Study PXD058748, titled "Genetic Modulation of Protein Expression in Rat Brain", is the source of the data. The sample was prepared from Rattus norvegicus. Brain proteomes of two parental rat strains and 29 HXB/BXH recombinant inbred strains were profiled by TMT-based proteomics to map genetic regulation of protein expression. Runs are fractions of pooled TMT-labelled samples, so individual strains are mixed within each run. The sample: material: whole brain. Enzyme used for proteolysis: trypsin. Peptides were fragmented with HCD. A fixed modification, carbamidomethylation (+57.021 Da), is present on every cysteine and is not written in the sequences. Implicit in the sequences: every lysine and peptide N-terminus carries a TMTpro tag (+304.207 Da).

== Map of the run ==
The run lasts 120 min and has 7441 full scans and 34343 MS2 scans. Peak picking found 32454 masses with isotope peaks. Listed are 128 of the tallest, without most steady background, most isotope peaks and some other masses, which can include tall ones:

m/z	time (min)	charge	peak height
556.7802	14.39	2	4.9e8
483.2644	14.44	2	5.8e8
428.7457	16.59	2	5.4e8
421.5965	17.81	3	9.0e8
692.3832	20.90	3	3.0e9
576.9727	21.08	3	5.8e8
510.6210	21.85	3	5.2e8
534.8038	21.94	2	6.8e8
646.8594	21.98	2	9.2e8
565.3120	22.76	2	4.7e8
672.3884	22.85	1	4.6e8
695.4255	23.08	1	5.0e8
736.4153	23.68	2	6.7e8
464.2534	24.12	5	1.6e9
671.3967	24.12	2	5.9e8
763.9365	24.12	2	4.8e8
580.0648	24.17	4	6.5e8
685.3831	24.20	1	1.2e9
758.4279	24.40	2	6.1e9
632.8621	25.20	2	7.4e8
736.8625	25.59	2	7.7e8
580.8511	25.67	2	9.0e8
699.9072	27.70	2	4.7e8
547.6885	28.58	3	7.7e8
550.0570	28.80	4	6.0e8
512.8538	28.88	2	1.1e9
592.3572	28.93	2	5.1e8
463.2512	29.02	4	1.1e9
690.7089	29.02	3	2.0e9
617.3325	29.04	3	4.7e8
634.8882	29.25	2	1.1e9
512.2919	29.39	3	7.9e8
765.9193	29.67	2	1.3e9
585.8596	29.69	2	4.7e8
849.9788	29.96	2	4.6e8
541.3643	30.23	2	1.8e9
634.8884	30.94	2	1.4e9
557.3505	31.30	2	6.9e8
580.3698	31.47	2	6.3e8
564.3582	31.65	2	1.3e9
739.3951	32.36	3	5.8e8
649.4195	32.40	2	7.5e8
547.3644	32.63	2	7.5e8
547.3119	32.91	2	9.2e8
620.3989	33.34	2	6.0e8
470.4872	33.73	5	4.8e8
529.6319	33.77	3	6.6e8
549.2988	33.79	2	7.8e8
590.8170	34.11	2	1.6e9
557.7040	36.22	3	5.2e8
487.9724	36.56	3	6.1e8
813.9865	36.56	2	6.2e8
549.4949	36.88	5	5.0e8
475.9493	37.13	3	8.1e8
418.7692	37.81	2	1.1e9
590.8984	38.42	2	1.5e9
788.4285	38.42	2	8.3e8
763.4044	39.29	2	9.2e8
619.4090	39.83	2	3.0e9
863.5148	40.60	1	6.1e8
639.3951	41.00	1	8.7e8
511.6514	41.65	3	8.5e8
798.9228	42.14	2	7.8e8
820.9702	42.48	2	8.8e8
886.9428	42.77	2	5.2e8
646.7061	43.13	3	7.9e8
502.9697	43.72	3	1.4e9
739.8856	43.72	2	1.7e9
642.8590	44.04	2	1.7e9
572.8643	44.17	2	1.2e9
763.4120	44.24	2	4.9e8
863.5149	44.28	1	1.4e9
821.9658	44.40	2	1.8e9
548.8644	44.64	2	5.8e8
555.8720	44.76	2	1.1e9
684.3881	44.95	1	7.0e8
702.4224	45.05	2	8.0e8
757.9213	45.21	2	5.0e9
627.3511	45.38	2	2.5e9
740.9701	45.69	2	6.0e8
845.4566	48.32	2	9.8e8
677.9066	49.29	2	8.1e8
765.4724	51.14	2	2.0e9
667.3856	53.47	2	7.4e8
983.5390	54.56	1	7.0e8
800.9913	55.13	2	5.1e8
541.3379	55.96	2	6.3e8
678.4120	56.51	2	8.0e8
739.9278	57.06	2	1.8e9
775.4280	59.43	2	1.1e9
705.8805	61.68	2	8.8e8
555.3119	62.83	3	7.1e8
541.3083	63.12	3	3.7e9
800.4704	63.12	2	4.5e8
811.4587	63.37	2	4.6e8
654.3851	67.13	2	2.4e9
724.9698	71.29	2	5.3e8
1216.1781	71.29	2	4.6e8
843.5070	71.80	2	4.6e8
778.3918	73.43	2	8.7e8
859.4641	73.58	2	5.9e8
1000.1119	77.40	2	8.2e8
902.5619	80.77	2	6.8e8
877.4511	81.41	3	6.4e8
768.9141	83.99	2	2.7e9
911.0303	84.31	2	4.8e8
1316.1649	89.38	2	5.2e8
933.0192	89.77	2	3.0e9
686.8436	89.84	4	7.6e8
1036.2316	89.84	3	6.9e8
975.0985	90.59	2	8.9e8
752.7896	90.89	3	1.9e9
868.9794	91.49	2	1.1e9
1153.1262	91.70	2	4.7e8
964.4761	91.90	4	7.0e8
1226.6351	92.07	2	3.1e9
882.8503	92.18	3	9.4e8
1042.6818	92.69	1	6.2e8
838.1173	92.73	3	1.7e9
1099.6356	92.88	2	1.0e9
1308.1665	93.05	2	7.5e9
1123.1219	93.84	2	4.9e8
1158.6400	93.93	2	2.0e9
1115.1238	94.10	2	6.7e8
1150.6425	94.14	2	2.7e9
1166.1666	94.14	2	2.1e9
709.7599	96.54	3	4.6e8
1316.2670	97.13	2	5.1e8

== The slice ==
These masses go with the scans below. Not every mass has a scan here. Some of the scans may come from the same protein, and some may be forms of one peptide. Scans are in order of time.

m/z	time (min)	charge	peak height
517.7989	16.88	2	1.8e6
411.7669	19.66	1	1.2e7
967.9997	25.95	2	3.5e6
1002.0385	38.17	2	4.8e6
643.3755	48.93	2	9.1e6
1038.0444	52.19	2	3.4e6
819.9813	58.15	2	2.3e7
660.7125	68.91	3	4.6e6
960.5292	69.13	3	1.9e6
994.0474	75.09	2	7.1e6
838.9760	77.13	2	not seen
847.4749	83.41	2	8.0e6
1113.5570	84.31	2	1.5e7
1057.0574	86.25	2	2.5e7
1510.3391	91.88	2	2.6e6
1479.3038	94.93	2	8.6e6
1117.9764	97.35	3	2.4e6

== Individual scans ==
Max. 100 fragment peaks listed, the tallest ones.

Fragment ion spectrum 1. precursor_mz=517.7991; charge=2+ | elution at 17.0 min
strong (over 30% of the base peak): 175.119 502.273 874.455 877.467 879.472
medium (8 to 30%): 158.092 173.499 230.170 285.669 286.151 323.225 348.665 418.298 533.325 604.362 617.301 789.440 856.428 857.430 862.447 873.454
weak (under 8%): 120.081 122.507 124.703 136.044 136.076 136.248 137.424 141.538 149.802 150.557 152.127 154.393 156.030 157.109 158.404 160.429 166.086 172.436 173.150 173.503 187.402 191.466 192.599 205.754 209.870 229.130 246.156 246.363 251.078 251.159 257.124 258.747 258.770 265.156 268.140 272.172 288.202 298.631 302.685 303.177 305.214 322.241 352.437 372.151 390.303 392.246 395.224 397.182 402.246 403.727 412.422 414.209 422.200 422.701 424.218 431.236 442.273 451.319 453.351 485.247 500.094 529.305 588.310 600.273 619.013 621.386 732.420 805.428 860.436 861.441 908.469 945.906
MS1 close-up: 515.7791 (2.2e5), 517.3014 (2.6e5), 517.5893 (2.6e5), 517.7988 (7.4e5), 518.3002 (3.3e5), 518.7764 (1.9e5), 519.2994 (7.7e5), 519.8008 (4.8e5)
Candidates:
- LDAQGAR, 90%
Source protein: Pyruvate dehydrogenase phosphatase regulatory subunit, mitochondrial (Pdpr, D3ZXA6)
Interpreted peaks: y5 at 502.27; y1 at 175.12; b2 at 533.33; y1-NH3 at 158.09; y3-NH3 at 286.15; b3 at 604.36; b5 at 789.44; b1 at 418.30; y6 at 617.30; b4 at 732.42; intact tag at 305.21; y3 at 303.18; y6-NH3 at 600.27; y2-NH3 at 229.13; y4-NH3 at 414.21; y4 at 431.24; y5-NH3 at 485.25; a1 at 390.30; int(DAQG) at 372.15; y2 at 246.16; int(AQG) at 257.12; y1-H2O at 157.11

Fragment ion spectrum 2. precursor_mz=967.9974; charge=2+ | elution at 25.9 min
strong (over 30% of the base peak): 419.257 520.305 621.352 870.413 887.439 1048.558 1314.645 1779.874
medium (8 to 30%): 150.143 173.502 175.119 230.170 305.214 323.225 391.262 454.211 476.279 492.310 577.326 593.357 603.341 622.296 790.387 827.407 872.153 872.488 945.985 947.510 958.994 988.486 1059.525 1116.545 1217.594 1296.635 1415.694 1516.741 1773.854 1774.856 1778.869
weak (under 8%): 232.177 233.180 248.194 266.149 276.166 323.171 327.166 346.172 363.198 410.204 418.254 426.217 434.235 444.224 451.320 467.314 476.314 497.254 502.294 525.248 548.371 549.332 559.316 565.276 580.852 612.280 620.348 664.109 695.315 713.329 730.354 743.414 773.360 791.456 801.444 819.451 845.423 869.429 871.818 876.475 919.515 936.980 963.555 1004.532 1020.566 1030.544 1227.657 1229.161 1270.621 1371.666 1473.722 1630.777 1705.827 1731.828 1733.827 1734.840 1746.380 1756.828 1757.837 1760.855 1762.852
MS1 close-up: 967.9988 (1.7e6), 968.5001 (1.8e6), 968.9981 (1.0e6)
Candidates:
- NTTPTGATPPAGMASTR, 99%
Source protein: Microtubule-associated protein 4 (Map4, Q5M7W5)
Interpreted peaks: y14 at 1314.65; y9 at 887.44; b3 at 621.35; b1 at 419.26; b2 at 520.31; y9-NH3 at 870.41; b8 at 1048.56; y1 at 175.12; b3-H2O at 603.34; a3 at 593.36; y12 at 1116.55; intact tag at 305.21; y10 at 988.49; a2 at 492.31; b7 at 947.51; y16 at 1516.74; y15 at 1415.69; precursor-H2O²⁺ at 958.99; y13 at 1217.59; y11 at 1059.53; a1 at 391.26; y6 at 622.30; y8 at 790.39; y14-H2O at 1296.64; int(PPAGM) at 454.21; int(PPAGMA) at 525.25; b6 at 876.48; int(PPAG) at 323.17; y4 at 434.24; b8-H2O at 1030.54; a7 at 919.52; y3 at 363.20; b5 at 819.45; b2-H2O at 502.29; int(PTGA) at 327.17; y9-H2O at 869.43; y3-NH3 at 346.17; int(PPA) at 266.15; a5 at 791.46; y5 at 565.28; y9²⁺ at 444.22; y8-NH3 at 773.36; b5-H2O at 801.44; y2 at 276.17; a8 at 1020.57

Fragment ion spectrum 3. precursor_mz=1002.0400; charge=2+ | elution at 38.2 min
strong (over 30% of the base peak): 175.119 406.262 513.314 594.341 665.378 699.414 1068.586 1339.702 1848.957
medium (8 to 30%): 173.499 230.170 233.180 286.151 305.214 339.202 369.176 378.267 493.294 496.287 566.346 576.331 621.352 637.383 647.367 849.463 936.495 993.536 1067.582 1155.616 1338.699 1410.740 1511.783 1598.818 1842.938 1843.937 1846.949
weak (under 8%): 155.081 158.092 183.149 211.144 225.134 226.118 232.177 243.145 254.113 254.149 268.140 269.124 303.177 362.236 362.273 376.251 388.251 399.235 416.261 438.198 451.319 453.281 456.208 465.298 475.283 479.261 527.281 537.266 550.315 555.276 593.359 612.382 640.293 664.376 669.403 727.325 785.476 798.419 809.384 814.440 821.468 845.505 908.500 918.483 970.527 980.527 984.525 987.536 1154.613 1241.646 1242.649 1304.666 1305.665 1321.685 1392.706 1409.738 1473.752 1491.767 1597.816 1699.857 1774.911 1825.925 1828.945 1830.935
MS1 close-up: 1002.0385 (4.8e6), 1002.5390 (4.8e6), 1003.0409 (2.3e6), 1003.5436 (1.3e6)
Candidates:
- TSTAPSSPGVDSVPLQR, 99%
Source protein: Catenin delta 2 (Ctnnd2, F1M787)
Interpreted peaks: y6 at 699.41; b4 at 665.38; y4 at 513.31; b3 at 594.34; b1 at 406.26; y1 at 175.12; y4-NH3 at 496.29; y13 at 1338.70; b2 at 493.29; y10 at 1067.58; a4 at 637.38; intact tag at 305.21; b4-H2O at 647.37; b3-H2O at 576.33; b7 at 936.50; int(PSSP) at 369.18; a3 at 566.35; y2-NH3 at 286.15; int(PLQ) at 339.20; a1 at 378.27; b6 at 849.46; y7 at 814.44; int(PL-CO) at 183.15; b7-H2O at 918.48; y9 at 970.53; y5 at 612.38; y2 at 303.18; y3-NH3 at 399.24; y14 at 1409.74; b2-H2O at 475.28; y11 at 1154.61; y1-NH3 at 158.09; y14-NH3 at 1392.71; int(PGV) at 254.15; a7 at 908.50; int(PL) at 211.14; int(PGVDS) at 456.21; a2 at 465.30; b16 at 1828.95; y16 at 1597.82; int(PGVDSV) at 555.28; int(PG) at 155.08; y12 at 1241.65; b11 at 1304.67; a6 at 821.47; y13-NH3 at 1321.69; y3 at 416.26

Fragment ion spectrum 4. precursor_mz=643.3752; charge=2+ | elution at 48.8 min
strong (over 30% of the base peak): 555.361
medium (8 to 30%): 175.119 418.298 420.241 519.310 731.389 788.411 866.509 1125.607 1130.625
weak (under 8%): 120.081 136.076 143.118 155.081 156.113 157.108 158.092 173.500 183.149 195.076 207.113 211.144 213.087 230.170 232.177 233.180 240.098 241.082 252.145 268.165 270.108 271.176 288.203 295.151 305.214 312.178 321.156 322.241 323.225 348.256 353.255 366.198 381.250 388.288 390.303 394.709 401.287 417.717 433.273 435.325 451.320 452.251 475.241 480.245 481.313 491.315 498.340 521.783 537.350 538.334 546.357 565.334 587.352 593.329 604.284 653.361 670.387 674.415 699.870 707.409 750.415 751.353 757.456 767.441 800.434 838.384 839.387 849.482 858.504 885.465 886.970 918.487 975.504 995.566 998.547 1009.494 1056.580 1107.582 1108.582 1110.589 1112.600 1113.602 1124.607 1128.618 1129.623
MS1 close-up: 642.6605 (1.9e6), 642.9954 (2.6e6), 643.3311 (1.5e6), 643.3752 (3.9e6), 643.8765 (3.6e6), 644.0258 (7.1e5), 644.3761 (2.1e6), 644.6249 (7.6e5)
Candidates:
- DVPDGPLLR, 99%
Source protein: Breast cancer anti-estrogen resistance protein 1 (Bcar1, Q63767)
Interpreted peaks: y5 at 555.36; y1 at 175.12; y8 at 866.51; b1 at 420.24; b4 at 731.39; b2 at 519.31; b5 at 788.41; intact tag at 305.21; y5-NH3 at 538.33; y7 at 767.44; y2-NH3 at 271.18; int(GPL) at 268.17; y1-NH3 at 158.09; y4 at 498.34; y7-NH3 at 750.42; a2 at 491.32; int(PDGPL) at 480.25; y2 at 288.20; int(PDG) at 270.11; int(GP) at 155.08; int(PL-CO) at 183.15; int(PL) at 211.14; int(PDGPLL) at 593.33; y4-NH3 at 481.31; int(PD) at 213.09; b7 at 998.55; y6-NH3 at 653.36; y1-H2O at 157.11; y6 at 670.39; int(GPLL) at 381.25; b6 at 885.47; y3 at 401.29; y8-NH3 at 849.48
Likely interfering peptide: LQQEDGISFEYHR/3 at m/z 642.66, with y2 at 312.18; y3 at 475.24; b2 at 546.36; y4 at 604.28; b3 at 674.42; y5 at 751.35; y6 at 838.38; b5 at 918.49; b6 at 975.50

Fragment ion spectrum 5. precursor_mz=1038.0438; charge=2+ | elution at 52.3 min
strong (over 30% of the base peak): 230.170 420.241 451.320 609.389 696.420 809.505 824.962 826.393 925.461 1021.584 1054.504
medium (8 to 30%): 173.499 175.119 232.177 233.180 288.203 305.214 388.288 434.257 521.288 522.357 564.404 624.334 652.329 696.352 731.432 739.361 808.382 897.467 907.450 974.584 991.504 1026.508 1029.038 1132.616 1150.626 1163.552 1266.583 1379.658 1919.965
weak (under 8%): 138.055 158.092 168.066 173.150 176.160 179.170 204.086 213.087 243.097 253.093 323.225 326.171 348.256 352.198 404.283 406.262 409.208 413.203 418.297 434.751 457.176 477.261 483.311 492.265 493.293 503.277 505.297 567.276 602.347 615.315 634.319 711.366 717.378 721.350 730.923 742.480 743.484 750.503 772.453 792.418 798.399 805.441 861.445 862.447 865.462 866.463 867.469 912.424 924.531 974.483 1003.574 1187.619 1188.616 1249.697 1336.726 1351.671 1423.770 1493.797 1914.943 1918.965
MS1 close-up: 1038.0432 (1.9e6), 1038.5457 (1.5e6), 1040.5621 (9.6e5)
Candidates:
- DTMSSVEPDISSAK, 99%
Source protein: Microtubule-associated protein 4 (Map4, Q5M7W5)
Interpreted peaks: y1 at 451.32; y7 at 1021.58; b7 at 1054.50; b1 at 420.24; y4 at 696.42; b5 at 826.39; y3 at 609.39; y5 at 809.51; b6 at 925.46; intact tag at 305.21; y2 at 522.36; b2 at 521.29; b4 at 739.36; b9 at 1266.58; b3 at 652.33; b5-H2O at 808.38; b6-H2O at 907.45; y8 at 1150.63; a6 at 897.47; a3 at 624.33; y8-H2O at 1132.62; precursor-H2O²⁺ at 1029.04; a7 at 1026.51; b10 at 1379.66; a2 at 493.29; a5 at 798.40; int(PD) at 213.09; y9 at 1249.70; a4 at 711.37; y10 at 1336.73; b2-H2O at 503.28; b4-H2O at 721.35; y6 at 924.53; int(VEP) at 326.17; y7-H2O at 1003.57; int(SVEP) at 413.20; y11 at 1423.77; b3-H2O at 634.32; a10 at 1351.67

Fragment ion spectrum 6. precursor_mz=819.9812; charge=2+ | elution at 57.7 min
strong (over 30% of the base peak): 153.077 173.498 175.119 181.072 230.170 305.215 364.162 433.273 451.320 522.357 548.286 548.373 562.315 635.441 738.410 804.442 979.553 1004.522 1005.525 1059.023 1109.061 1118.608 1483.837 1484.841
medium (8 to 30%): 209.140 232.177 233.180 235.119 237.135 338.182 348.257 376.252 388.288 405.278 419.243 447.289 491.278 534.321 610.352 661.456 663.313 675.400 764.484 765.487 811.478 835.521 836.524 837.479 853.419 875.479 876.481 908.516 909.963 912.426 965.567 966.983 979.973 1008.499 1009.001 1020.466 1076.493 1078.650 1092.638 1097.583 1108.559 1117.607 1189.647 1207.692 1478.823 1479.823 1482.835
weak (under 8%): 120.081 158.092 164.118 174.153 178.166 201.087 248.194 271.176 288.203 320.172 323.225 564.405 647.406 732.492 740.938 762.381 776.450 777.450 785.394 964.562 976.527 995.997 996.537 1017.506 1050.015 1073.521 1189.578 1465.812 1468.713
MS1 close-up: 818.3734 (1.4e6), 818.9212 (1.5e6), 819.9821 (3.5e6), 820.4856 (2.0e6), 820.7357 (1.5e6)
Candidates:
- QELEAELAK, 99%
Source protein: Plectin (Plec, P30427)
Interpreted peaks: y1 at 451.32; b1 at 433.27; b2 at 562.32; intact tag at 305.22; y2 at 522.36; b4 at 804.44; y3 at 635.44; b6 at 1004.52; b3 at 675.40; y5+i at 836.52; y5 at 835.52; b5 at 875.48; a1 at 405.28; b7 at 1117.61; a2 at 534.32; y4 at 764.48; a3 at 647.41; a4 at 776.45; y6 at 964.56; a6 at 976.53

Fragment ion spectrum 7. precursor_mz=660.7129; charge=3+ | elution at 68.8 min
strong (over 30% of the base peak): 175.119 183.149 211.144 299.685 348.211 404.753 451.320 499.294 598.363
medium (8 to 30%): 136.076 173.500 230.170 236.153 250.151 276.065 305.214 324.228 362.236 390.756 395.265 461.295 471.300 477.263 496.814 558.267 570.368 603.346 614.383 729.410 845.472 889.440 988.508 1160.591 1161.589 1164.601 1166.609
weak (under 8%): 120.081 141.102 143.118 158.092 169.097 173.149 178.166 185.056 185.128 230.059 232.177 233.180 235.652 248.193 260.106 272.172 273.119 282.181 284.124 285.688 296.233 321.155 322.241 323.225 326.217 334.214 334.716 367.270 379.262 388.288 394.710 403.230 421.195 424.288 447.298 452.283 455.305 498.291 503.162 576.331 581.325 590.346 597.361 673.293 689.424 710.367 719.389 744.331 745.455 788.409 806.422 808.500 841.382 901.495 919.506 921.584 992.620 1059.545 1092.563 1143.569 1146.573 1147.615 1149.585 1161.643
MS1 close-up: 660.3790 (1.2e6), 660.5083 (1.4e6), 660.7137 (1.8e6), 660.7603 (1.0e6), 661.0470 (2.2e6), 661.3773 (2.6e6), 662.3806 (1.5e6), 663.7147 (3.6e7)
Candidates:
- GHVPLLAVCDYK, 99%
Source protein: Plectin (Plec, P30427)
Interpreted peaks: b3 at 598.36; b2 at 499.29; b5²⁺ at 404.75; b3²⁺ at 299.69; y1 at 451.32; int(PL-CO) at 183.15; b4²⁺ at 348.21; int(PL) at 211.14; a3 at 570.37; y2 at 614.38; b2²⁺ at 250.15; int(PLL) at 324.23; b6²⁺ at 461.30; y4 at 889.44; a2 at 471.30; y3 at 729.41; b1 at 362.24; intact tag at 305.21; b7²⁺ at 496.81; int(CD) at 276.07; int(PLLA) at 395.27; y5 at 988.51; immonium Y at 136.08; y6 at 1059.55; b5 at 808.50; b7 at 992.62; b6 at 921.58; int(LA) at 185.13; int(VC) at 260.11; y2-NH3 at 597.36

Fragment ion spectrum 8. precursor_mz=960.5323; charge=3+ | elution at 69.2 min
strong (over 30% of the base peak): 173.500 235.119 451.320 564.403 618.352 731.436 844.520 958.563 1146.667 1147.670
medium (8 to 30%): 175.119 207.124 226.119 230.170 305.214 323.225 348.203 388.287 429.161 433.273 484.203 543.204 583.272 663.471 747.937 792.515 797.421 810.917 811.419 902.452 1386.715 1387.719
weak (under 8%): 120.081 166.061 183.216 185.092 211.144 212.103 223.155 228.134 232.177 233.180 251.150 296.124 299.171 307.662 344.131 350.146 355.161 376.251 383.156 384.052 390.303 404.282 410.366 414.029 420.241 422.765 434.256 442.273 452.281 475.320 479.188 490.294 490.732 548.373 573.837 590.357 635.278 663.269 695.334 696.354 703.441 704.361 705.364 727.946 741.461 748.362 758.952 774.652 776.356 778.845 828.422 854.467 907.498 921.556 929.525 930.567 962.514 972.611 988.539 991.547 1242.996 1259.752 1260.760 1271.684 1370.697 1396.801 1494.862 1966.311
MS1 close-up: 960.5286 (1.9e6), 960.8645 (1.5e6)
Candidates:
- QGQIINPSEDPHLPQEEVLK, 99%
Source protein: 2-oxoisovalerate dehydrogenase subunit alpha, mitochondrial (Bckdha, P11960)
Interpreted peaks: y1 at 451.32; y7+i at 1147.67; y7 at 1146.67; b6 at 958.56; y2 at 564.40; b3 at 618.35; b4 at 731.44; b5 at 844.52; b12²⁺+i at 811.42; int(PSED) at 429.16; intact tag at 305.21; b1 at 433.27; b10+i at 1387.72; b10 at 1386.72; b12²⁺ at 810.92; int(PHL) at 348.20; y3 at 663.47; y4 at 792.52; int(PQEEV) at 583.27; int(PQEE) at 484.20; b2 at 490.29; a4 at 703.44; y5 at 921.56; int(PQE) at 355.16; a3 at 590.36; y7²⁺ at 573.84; int(DPH) at 350.15; b9 at 1271.68; a6 at 930.57; int(PQEEVL) at 696.35; y8 at 1259.75; int(EDPH) at 479.19; int(GQI) at 299.17; y9 at 1396.80; int(PSEDPH) at 663.27; y5-H2O²⁺ at 452.28

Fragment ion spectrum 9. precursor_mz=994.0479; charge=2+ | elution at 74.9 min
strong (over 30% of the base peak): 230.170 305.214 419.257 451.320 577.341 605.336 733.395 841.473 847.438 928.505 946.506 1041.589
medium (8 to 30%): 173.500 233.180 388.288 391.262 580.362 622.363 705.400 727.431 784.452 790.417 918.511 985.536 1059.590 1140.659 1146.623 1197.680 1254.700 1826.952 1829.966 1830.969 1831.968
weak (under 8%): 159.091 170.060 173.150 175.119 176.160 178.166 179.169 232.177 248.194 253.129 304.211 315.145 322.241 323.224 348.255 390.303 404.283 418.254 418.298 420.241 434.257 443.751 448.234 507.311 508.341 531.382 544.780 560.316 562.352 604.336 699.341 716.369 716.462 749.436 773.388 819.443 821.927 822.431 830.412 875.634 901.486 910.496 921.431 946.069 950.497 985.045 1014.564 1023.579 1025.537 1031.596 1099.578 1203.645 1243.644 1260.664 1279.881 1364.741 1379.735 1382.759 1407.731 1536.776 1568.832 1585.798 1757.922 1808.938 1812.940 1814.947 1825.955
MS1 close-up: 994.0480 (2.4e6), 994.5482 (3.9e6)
Candidates:
- NWQGGVLSGGFEK, 99%
Source protein: Pyruvate dehydrogenase phosphatase regulatory subunit, mitochondrial (Pdpr, D3ZXA6)
Interpreted peaks: b1 at 419.26; y1 at 451.32; b3 at 733.40; b6 at 946.51; y6 at 928.51; b2 at 605.34; b5 at 847.44; y5 at 841.47; intact tag at 305.21; a2 at 577.34; y7 at 1041.59; y10 at 1254.70; b7 at 1059.59; a6 at 918.51; y2 at 580.36; y4 at 784.45; b4 at 790.42; b8 at 1146.62; a3 at 705.40; precursor-NH3²⁺ at 985.54; a1 at 391.26; y3 at 727.43; y9 at 1197.68; y8 at 1140.66; b10 at 1260.66; y11 at 1382.76; b9 at 1203.65; b12 at 1536.78; y12 at 1568.83; immonium W at 159.09; b11 at 1407.73; y2-H2O at 562.35; b4-NH3 at 773.39; a5 at 819.44; b3-NH3 at 716.37; b5-NH3 at 830.41; y11-H2O at 1364.74; y6-H2O at 910.50; int(WQ) at 315.15; a7 at 1031.60; a11 at 1379.74; y7-H2O at 1023.58; precursor-H2O²⁺ at 985.05; b10-NH3 at 1243.64

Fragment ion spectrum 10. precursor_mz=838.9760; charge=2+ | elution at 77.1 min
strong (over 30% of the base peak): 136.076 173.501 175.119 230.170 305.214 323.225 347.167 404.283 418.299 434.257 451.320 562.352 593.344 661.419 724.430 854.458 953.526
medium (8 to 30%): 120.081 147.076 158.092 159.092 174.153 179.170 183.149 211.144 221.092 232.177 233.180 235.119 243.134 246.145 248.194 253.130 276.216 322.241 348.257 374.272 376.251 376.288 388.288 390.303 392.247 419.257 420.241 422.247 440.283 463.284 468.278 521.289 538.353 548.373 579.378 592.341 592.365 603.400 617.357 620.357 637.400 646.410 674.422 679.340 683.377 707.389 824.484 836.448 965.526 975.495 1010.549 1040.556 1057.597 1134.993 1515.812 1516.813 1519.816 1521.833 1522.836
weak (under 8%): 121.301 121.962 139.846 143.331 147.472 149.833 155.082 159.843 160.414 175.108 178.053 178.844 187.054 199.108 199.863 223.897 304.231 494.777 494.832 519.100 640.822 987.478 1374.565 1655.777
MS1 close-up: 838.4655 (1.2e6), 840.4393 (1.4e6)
Candidates:
- ESVSFVSWK, 99%
Source protein: Interleukin-1 receptor accessory protein (Il1rap, D1M8S3)
Interpreted peaks: y1 at 451.32; intact tag at 305.21; b1 at 434.26; y3 at 724.43; b6 at 953.53; b5 at 854.46; b3 at 620.36; b2 at 521.29; b4 at 707.39; immonium F at 120.08; y2 at 637.40; b5-H2O at 836.45; y6 at 1057.60; b7 at 1040.56; a3 at 592.37; immonium W at 159.09

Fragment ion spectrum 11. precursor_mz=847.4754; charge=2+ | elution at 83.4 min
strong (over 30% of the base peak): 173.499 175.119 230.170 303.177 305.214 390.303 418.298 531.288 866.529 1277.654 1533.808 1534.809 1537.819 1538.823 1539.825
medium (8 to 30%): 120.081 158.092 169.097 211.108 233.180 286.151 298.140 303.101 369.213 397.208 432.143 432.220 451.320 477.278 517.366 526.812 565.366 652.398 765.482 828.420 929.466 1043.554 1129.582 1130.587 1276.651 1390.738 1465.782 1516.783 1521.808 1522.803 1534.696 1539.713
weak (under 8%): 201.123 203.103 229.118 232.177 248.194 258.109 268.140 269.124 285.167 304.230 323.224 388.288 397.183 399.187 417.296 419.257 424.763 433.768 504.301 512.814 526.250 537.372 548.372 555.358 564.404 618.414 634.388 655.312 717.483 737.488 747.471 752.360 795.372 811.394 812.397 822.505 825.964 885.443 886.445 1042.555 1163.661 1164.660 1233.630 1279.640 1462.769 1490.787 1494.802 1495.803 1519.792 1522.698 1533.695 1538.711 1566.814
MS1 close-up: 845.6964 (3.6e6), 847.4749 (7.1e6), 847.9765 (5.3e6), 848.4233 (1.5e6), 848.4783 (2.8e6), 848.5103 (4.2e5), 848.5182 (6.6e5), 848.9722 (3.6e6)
Candidates:
- LFSLTPAEVEQR, 99%
Source protein: Sorting nexin-17 (Snx17, Q6AYS6)
Interpreted peaks: b1 at 418.30; y2 at 303.18; intact tag at 305.21; y1 at 175.12; a1 at 390.30; b5 at 866.53; y4 at 531.29; y7 at 828.42; b3 at 652.40; b2 at 565.37; int(PAE) at 298.14; b4 at 765.48; int(PAEV) at 397.21; y2-NH3 at 286.15; y10 at 1129.58; y8 at 929.47; y11 at 1276.65; y1-NH3 at 158.09; immonium F at 120.08; y3 at 432.22; int(PAEVE) at 526.25; y9 at 1042.56; y7-NH3 at 811.39; b4-H2O at 747.47; b3-H2O at 634.39; a4 at 737.49; a2 at 537.37; y2-H2O at 285.17; int(TPAE) at 399.19; b8 at 1163.66

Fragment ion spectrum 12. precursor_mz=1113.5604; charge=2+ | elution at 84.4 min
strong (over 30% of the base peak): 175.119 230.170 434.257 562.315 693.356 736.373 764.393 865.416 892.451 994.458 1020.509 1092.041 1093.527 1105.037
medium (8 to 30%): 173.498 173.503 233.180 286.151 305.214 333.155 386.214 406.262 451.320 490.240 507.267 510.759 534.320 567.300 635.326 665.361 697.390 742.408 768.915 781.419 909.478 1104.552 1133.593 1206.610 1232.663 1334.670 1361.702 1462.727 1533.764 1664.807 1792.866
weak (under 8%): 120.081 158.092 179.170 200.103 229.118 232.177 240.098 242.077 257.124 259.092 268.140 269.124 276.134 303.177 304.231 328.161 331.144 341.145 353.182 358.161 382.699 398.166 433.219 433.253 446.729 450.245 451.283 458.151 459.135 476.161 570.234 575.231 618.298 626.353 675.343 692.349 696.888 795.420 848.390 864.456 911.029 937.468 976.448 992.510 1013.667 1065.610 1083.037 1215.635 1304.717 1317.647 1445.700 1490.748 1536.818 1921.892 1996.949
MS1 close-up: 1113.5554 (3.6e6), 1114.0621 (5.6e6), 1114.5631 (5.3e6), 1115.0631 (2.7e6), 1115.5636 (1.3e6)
Candidates:
- EQMAQQLVEETQGFQR, 99%
Source protein: Plectin (Plec, P30427)
Interpreted peaks: b1 at 434.26; b2 at 562.32; b3 at 693.36; b4 at 764.39; precursor-NH3²⁺ at 1105.04; y6 at 736.37; y1 at 175.12; b5 at 892.45; b6 at 1020.51; y7 at 865.42; y8 at 994.46; y9 at 1093.53; y13 at 1533.76; y10 at 1206.61; intact tag at 305.21; b7 at 1133.59; a1 at 406.26; y11 at 1334.67; y5 at 635.33; y4 at 507.27; a3 at 665.36; a2 at 534.32; b8 at 1232.66; y2-NH3 at 286.15; y12 at 1462.73; y15 at 1792.87; y14 at 1664.81; y4-NH3 at 490.24; precursor-H2O²⁺ at 1104.55; b9 at 1361.70; int(QGF) at 333.16; y1-NH3 at 158.09; a5 at 864.46; immonium F at 120.08; y11-NH3 at 1317.65; int(QMA) at 331.14; y3 at 450.25; y2 at 303.18; a6 at 992.51; y12-NH3 at 1445.70; int(AQQ) at 328.16; b10 at 1490.75; int(VE) at 229.12; int(AQ) at 200.10; y5-NH3 at 618.30; b8-NH3 at 1215.64; b3-H2O at 675.34; y3-NH3 at 433.22; y7-NH3 at 848.39; y8-H2O at 976.45; int(QQ) at 257.12; int(VEE) at 358.16; int(EE) at 259.09; int(FQ) at 276.13

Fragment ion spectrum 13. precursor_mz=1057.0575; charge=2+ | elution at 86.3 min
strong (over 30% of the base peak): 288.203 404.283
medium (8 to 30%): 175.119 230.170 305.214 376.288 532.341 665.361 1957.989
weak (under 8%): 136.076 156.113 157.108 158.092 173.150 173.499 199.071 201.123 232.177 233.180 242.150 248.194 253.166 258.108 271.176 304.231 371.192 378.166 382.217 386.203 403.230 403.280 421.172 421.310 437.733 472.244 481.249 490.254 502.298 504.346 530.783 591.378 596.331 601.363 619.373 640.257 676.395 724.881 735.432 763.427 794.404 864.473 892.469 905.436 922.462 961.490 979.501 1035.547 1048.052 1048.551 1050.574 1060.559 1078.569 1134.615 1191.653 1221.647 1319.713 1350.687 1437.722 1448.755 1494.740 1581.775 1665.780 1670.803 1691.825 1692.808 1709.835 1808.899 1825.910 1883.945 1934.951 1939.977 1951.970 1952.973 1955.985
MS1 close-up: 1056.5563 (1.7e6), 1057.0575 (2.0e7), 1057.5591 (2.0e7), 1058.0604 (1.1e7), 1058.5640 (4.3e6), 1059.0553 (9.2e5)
Candidates:
- VQSGSESVIQEYVDLR, 99%
Source protein: Plectin (Plec, P30427)
Interpreted peaks: y2 at 288.20; b1 at 404.28; a1 at 376.29; y1 at 175.12; intact tag at 305.21; b2 at 532.34; y5 at 665.36; b8 at 1078.57; b7 at 979.50; y2-NH3 at 271.18; y10 at 1221.65; b9 at 1191.65; b6 at 892.47; y8 at 1035.55; y15 at 1709.84; b3 at 619.37; y14 at 1581.78; y7 at 922.46; y3 at 403.23; b7-H2O at 961.49; y13 at 1494.74; b4 at 676.40; precursor-NH3²⁺ at 1048.55; b8-H2O at 1060.56; y6 at 794.40; b5 at 763.43; y3-NH3 at 386.20; y1-NH3 at 158.09; int(IQ) at 242.15; b14 at 1825.91; int(QE) at 258.11; int(QEY) at 421.17; y4 at 502.30; y15-NH3 at 1692.81; y9 at 1134.62; y12 at 1437.72; a2 at 504.35; precursor-H2O²⁺ at 1048.05; a8 at 1050.57; b10 at 1319.71; int(IQE) at 371.19; immonium Y at 136.08; y11 at 1350.69; a3 at 591.38; int(YVD) at 378.17; y15-H2O at 1691.83; y7-NH3 at 905.44; b3-H2O at 601.36; b11 at 1448.76; a6 at 864.47; a5 at 735.43; y1-H2O at 157.11; b14-NH3 at 1808.90

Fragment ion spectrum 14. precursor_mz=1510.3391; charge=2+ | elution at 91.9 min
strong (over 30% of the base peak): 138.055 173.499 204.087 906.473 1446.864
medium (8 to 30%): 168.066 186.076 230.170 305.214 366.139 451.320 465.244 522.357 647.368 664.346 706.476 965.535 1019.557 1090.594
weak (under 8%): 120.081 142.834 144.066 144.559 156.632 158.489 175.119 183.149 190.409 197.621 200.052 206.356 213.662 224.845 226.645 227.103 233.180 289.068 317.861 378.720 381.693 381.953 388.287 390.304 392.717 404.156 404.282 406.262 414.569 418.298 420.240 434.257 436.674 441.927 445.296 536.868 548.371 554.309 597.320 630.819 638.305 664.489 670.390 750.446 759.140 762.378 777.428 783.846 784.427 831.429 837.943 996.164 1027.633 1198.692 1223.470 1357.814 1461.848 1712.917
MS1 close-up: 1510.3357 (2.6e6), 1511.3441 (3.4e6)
Candidates:
- ETELELAPAAGTAPLSETEVALAK, 90%
Source protein: Microtubule-associated protein 4 (Map4, Q5M7W5)
Interpreted peaks: b5 at 906.47; y1 at 451.32; intact tag at 305.21; b6 at 1019.56; b7 at 1090.59; y2 at 522.36; y4 at 706.48; y17²⁺ at 965.54; b3 at 664.35; b4 at 777.43; b1 at 434.26; a1 at 406.26; y11 at 1461.85

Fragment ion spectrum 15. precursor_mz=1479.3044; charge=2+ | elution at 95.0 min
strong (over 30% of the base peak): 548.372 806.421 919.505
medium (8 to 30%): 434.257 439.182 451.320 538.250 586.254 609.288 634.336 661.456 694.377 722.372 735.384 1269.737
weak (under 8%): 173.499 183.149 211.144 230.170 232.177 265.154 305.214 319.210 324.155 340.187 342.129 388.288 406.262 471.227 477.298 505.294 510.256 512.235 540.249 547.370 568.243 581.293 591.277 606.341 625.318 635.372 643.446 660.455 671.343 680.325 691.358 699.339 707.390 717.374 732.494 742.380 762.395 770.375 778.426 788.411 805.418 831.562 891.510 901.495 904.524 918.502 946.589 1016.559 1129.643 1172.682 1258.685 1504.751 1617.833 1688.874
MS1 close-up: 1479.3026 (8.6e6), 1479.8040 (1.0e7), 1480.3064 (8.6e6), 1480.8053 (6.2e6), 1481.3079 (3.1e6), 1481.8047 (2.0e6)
Candidates:
- EAETALPIEMDLAPPEDVALPK, 99%
Source protein: Microtubule-associated protein 4 (Map4, Q5M7W5)
Interpreted peaks: y2 at 548.37; b6 at 919.51; b5 at 806.42; b4 at 735.38; int(PPED) at 439.18; b3 at 634.34; y9 at 1269.74; int(PPEDVA) at 609.29; b1 at 434.26; y3 at 661.46; y1 at 451.32; int(PPEDV) at 538.25; int(PIEMD) at 586.25; b5-H2O at 788.41; y4 at 732.49; b2 at 505.29; intact tag at 305.21; a6 at 891.51; int(PIE) at 340.19; a5 at 778.43; int(PPE) at 324.16; b4-H2O at 717.37; y5 at 831.56; b8 at 1129.64; int(LP-CO) at 183.15; int(PIEMDL) at 699.34; int(PED) at 342.13; b11 at 1504.75; int(LP) at 211.14; b6-H2O at 901.50; a3 at 606.34; a4 at 707.39; b9 at 1258.69; y8 at 1172.68; int(PEDVA) at 512.24; a1 at 406.26; b12 at 1617.83; int(PIEM) at 471.23; b13 at 1688.87; b7 at 1016.56; a2 at 477.30; y6 at 946.59; int(PEDVAL) at 625.32; y3-H2O at 643.45

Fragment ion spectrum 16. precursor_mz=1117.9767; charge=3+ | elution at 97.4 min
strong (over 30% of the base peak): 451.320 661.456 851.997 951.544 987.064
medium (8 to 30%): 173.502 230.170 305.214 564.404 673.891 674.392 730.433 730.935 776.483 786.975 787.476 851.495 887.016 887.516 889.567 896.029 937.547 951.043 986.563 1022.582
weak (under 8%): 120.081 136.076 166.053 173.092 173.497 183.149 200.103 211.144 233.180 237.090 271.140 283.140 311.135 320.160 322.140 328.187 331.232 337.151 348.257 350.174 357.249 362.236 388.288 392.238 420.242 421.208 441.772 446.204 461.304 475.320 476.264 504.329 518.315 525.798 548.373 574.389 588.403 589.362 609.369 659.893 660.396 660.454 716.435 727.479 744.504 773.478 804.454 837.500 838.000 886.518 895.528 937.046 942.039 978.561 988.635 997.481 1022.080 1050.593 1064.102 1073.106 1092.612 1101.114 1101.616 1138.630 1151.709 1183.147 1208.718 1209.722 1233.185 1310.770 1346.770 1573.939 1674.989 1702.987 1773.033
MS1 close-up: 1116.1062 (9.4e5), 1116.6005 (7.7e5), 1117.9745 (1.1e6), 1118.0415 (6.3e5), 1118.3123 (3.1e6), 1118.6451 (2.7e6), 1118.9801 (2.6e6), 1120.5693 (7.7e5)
Candidates:
- GIIRPGTAFELLEAQAATGYVIDPIK, 99%
Source protein: Plectin (Plec, P30427)
Interpreted peaks: y3 at 661.46; y1 at 451.32; b13²⁺+i at 852.00; b15²⁺+i at 951.54; b13²⁺ at 851.50; b15²⁺ at 951.04; y4 at 776.48; b12²⁺+i at 787.48; b11²⁺+i at 730.94; y2 at 564.40; b10²⁺+i at 674.39; b17²⁺+i at 1022.58; b12²⁺ at 786.98; b14²⁺ at 887.02; y5 at 889.57; b11²⁺ at 730.43; b16²⁺ at 986.56; b10²⁺ at 673.89; intact tag at 305.21; b17²⁺ at 1022.08; int(TGY) at 322.14; b19²⁺+i at 1101.62; int(AQ) at 200.10; int(PI-CO) at 183.15; y6 at 988.64; b19-NH3²⁺ at 1092.61; b4-NH3 at 727.48; b1 at 362.24; b10 at 1346.77; immonium Y at 136.08; b3 at 588.40; y3²⁺ at 331.23; b2 at 475.32; b19²⁺ at 1101.11; b9²⁺ at 609.37; b4 at 744.50; int(AQA) at 271.14; immonium F at 120.08; int(TGYV) at 421.21; int(VID) at 328.19; int(TAF) at 320.16; y8+i at 1209.72; y7 at 1151.71; b14 at 1773.03; b15-H2O²⁺ at 942.04; int(PI) at 211.14; y8 at 1208.72; int(TA) at 173.09

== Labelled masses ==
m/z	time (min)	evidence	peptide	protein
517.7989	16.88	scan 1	LDAQGAR	Pdpr
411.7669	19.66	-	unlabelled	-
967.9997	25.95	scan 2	NTTPTGATPPAGMASTR	Map4
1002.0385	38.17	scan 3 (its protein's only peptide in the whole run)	TSTAPSSPGVDSVPLQR	Ctnnd2 (rests on one peptide)
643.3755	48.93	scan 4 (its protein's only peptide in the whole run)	DVPDGPLLR	Bcar1 (rests on one peptide)
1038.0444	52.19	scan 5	DTMSSVEPDISSAK	Map4
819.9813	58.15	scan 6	QELEAELAK	Plec
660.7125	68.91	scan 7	GHVPLLAVCDYK	Plec
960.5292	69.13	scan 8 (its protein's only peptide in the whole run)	QGQIINPSEDPHLPQEEVLK	Bckdha (rests on one peptide)
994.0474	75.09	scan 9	NWQGGVLSGGFEK	Pdpr
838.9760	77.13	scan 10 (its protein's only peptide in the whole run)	ESVSFVSWK	Il1rap (rests on one peptide)
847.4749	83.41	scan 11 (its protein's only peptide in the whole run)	LFSLTPAEVEQR	Snx17 (rests on one peptide)
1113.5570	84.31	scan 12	EQMAQQLVEETQGFQR	Plec
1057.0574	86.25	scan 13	VQSGSESVIQEYVDLR	Plec
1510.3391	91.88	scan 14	ETELELAPAAGTAPLSETEVALAK	Map4
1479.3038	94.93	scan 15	EAETALPIEMDLAPPEDVALPK	Map4
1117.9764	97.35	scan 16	GIIRPGTAFELLEAQAATGYVIDPIK	Plec

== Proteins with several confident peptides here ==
- Scans 1 and 9: 2 peptides of Pyruvate dehydrogenase phosphatase regulatory subunit, mitochondrial (Pdpr, D3ZXA6). These scans cover residues 336-348 and 507-513 of its 920 residues.
- Scans 2, 5, 14 and 15: 4 peptides of Microtubule-associated protein 4 (Map4, Q5M7W5). These scans cover residues 320-333, 354-399 and 846-862 of its 1057 residues.
- Scans 6, 7, 12, 13 and 16: 5 peptides of Plectin (Plec, P30427). These scans cover residues 945-956, 1445-1460, 1891-1899, 2491-2506 and 4096-4121 of its 4687 residues.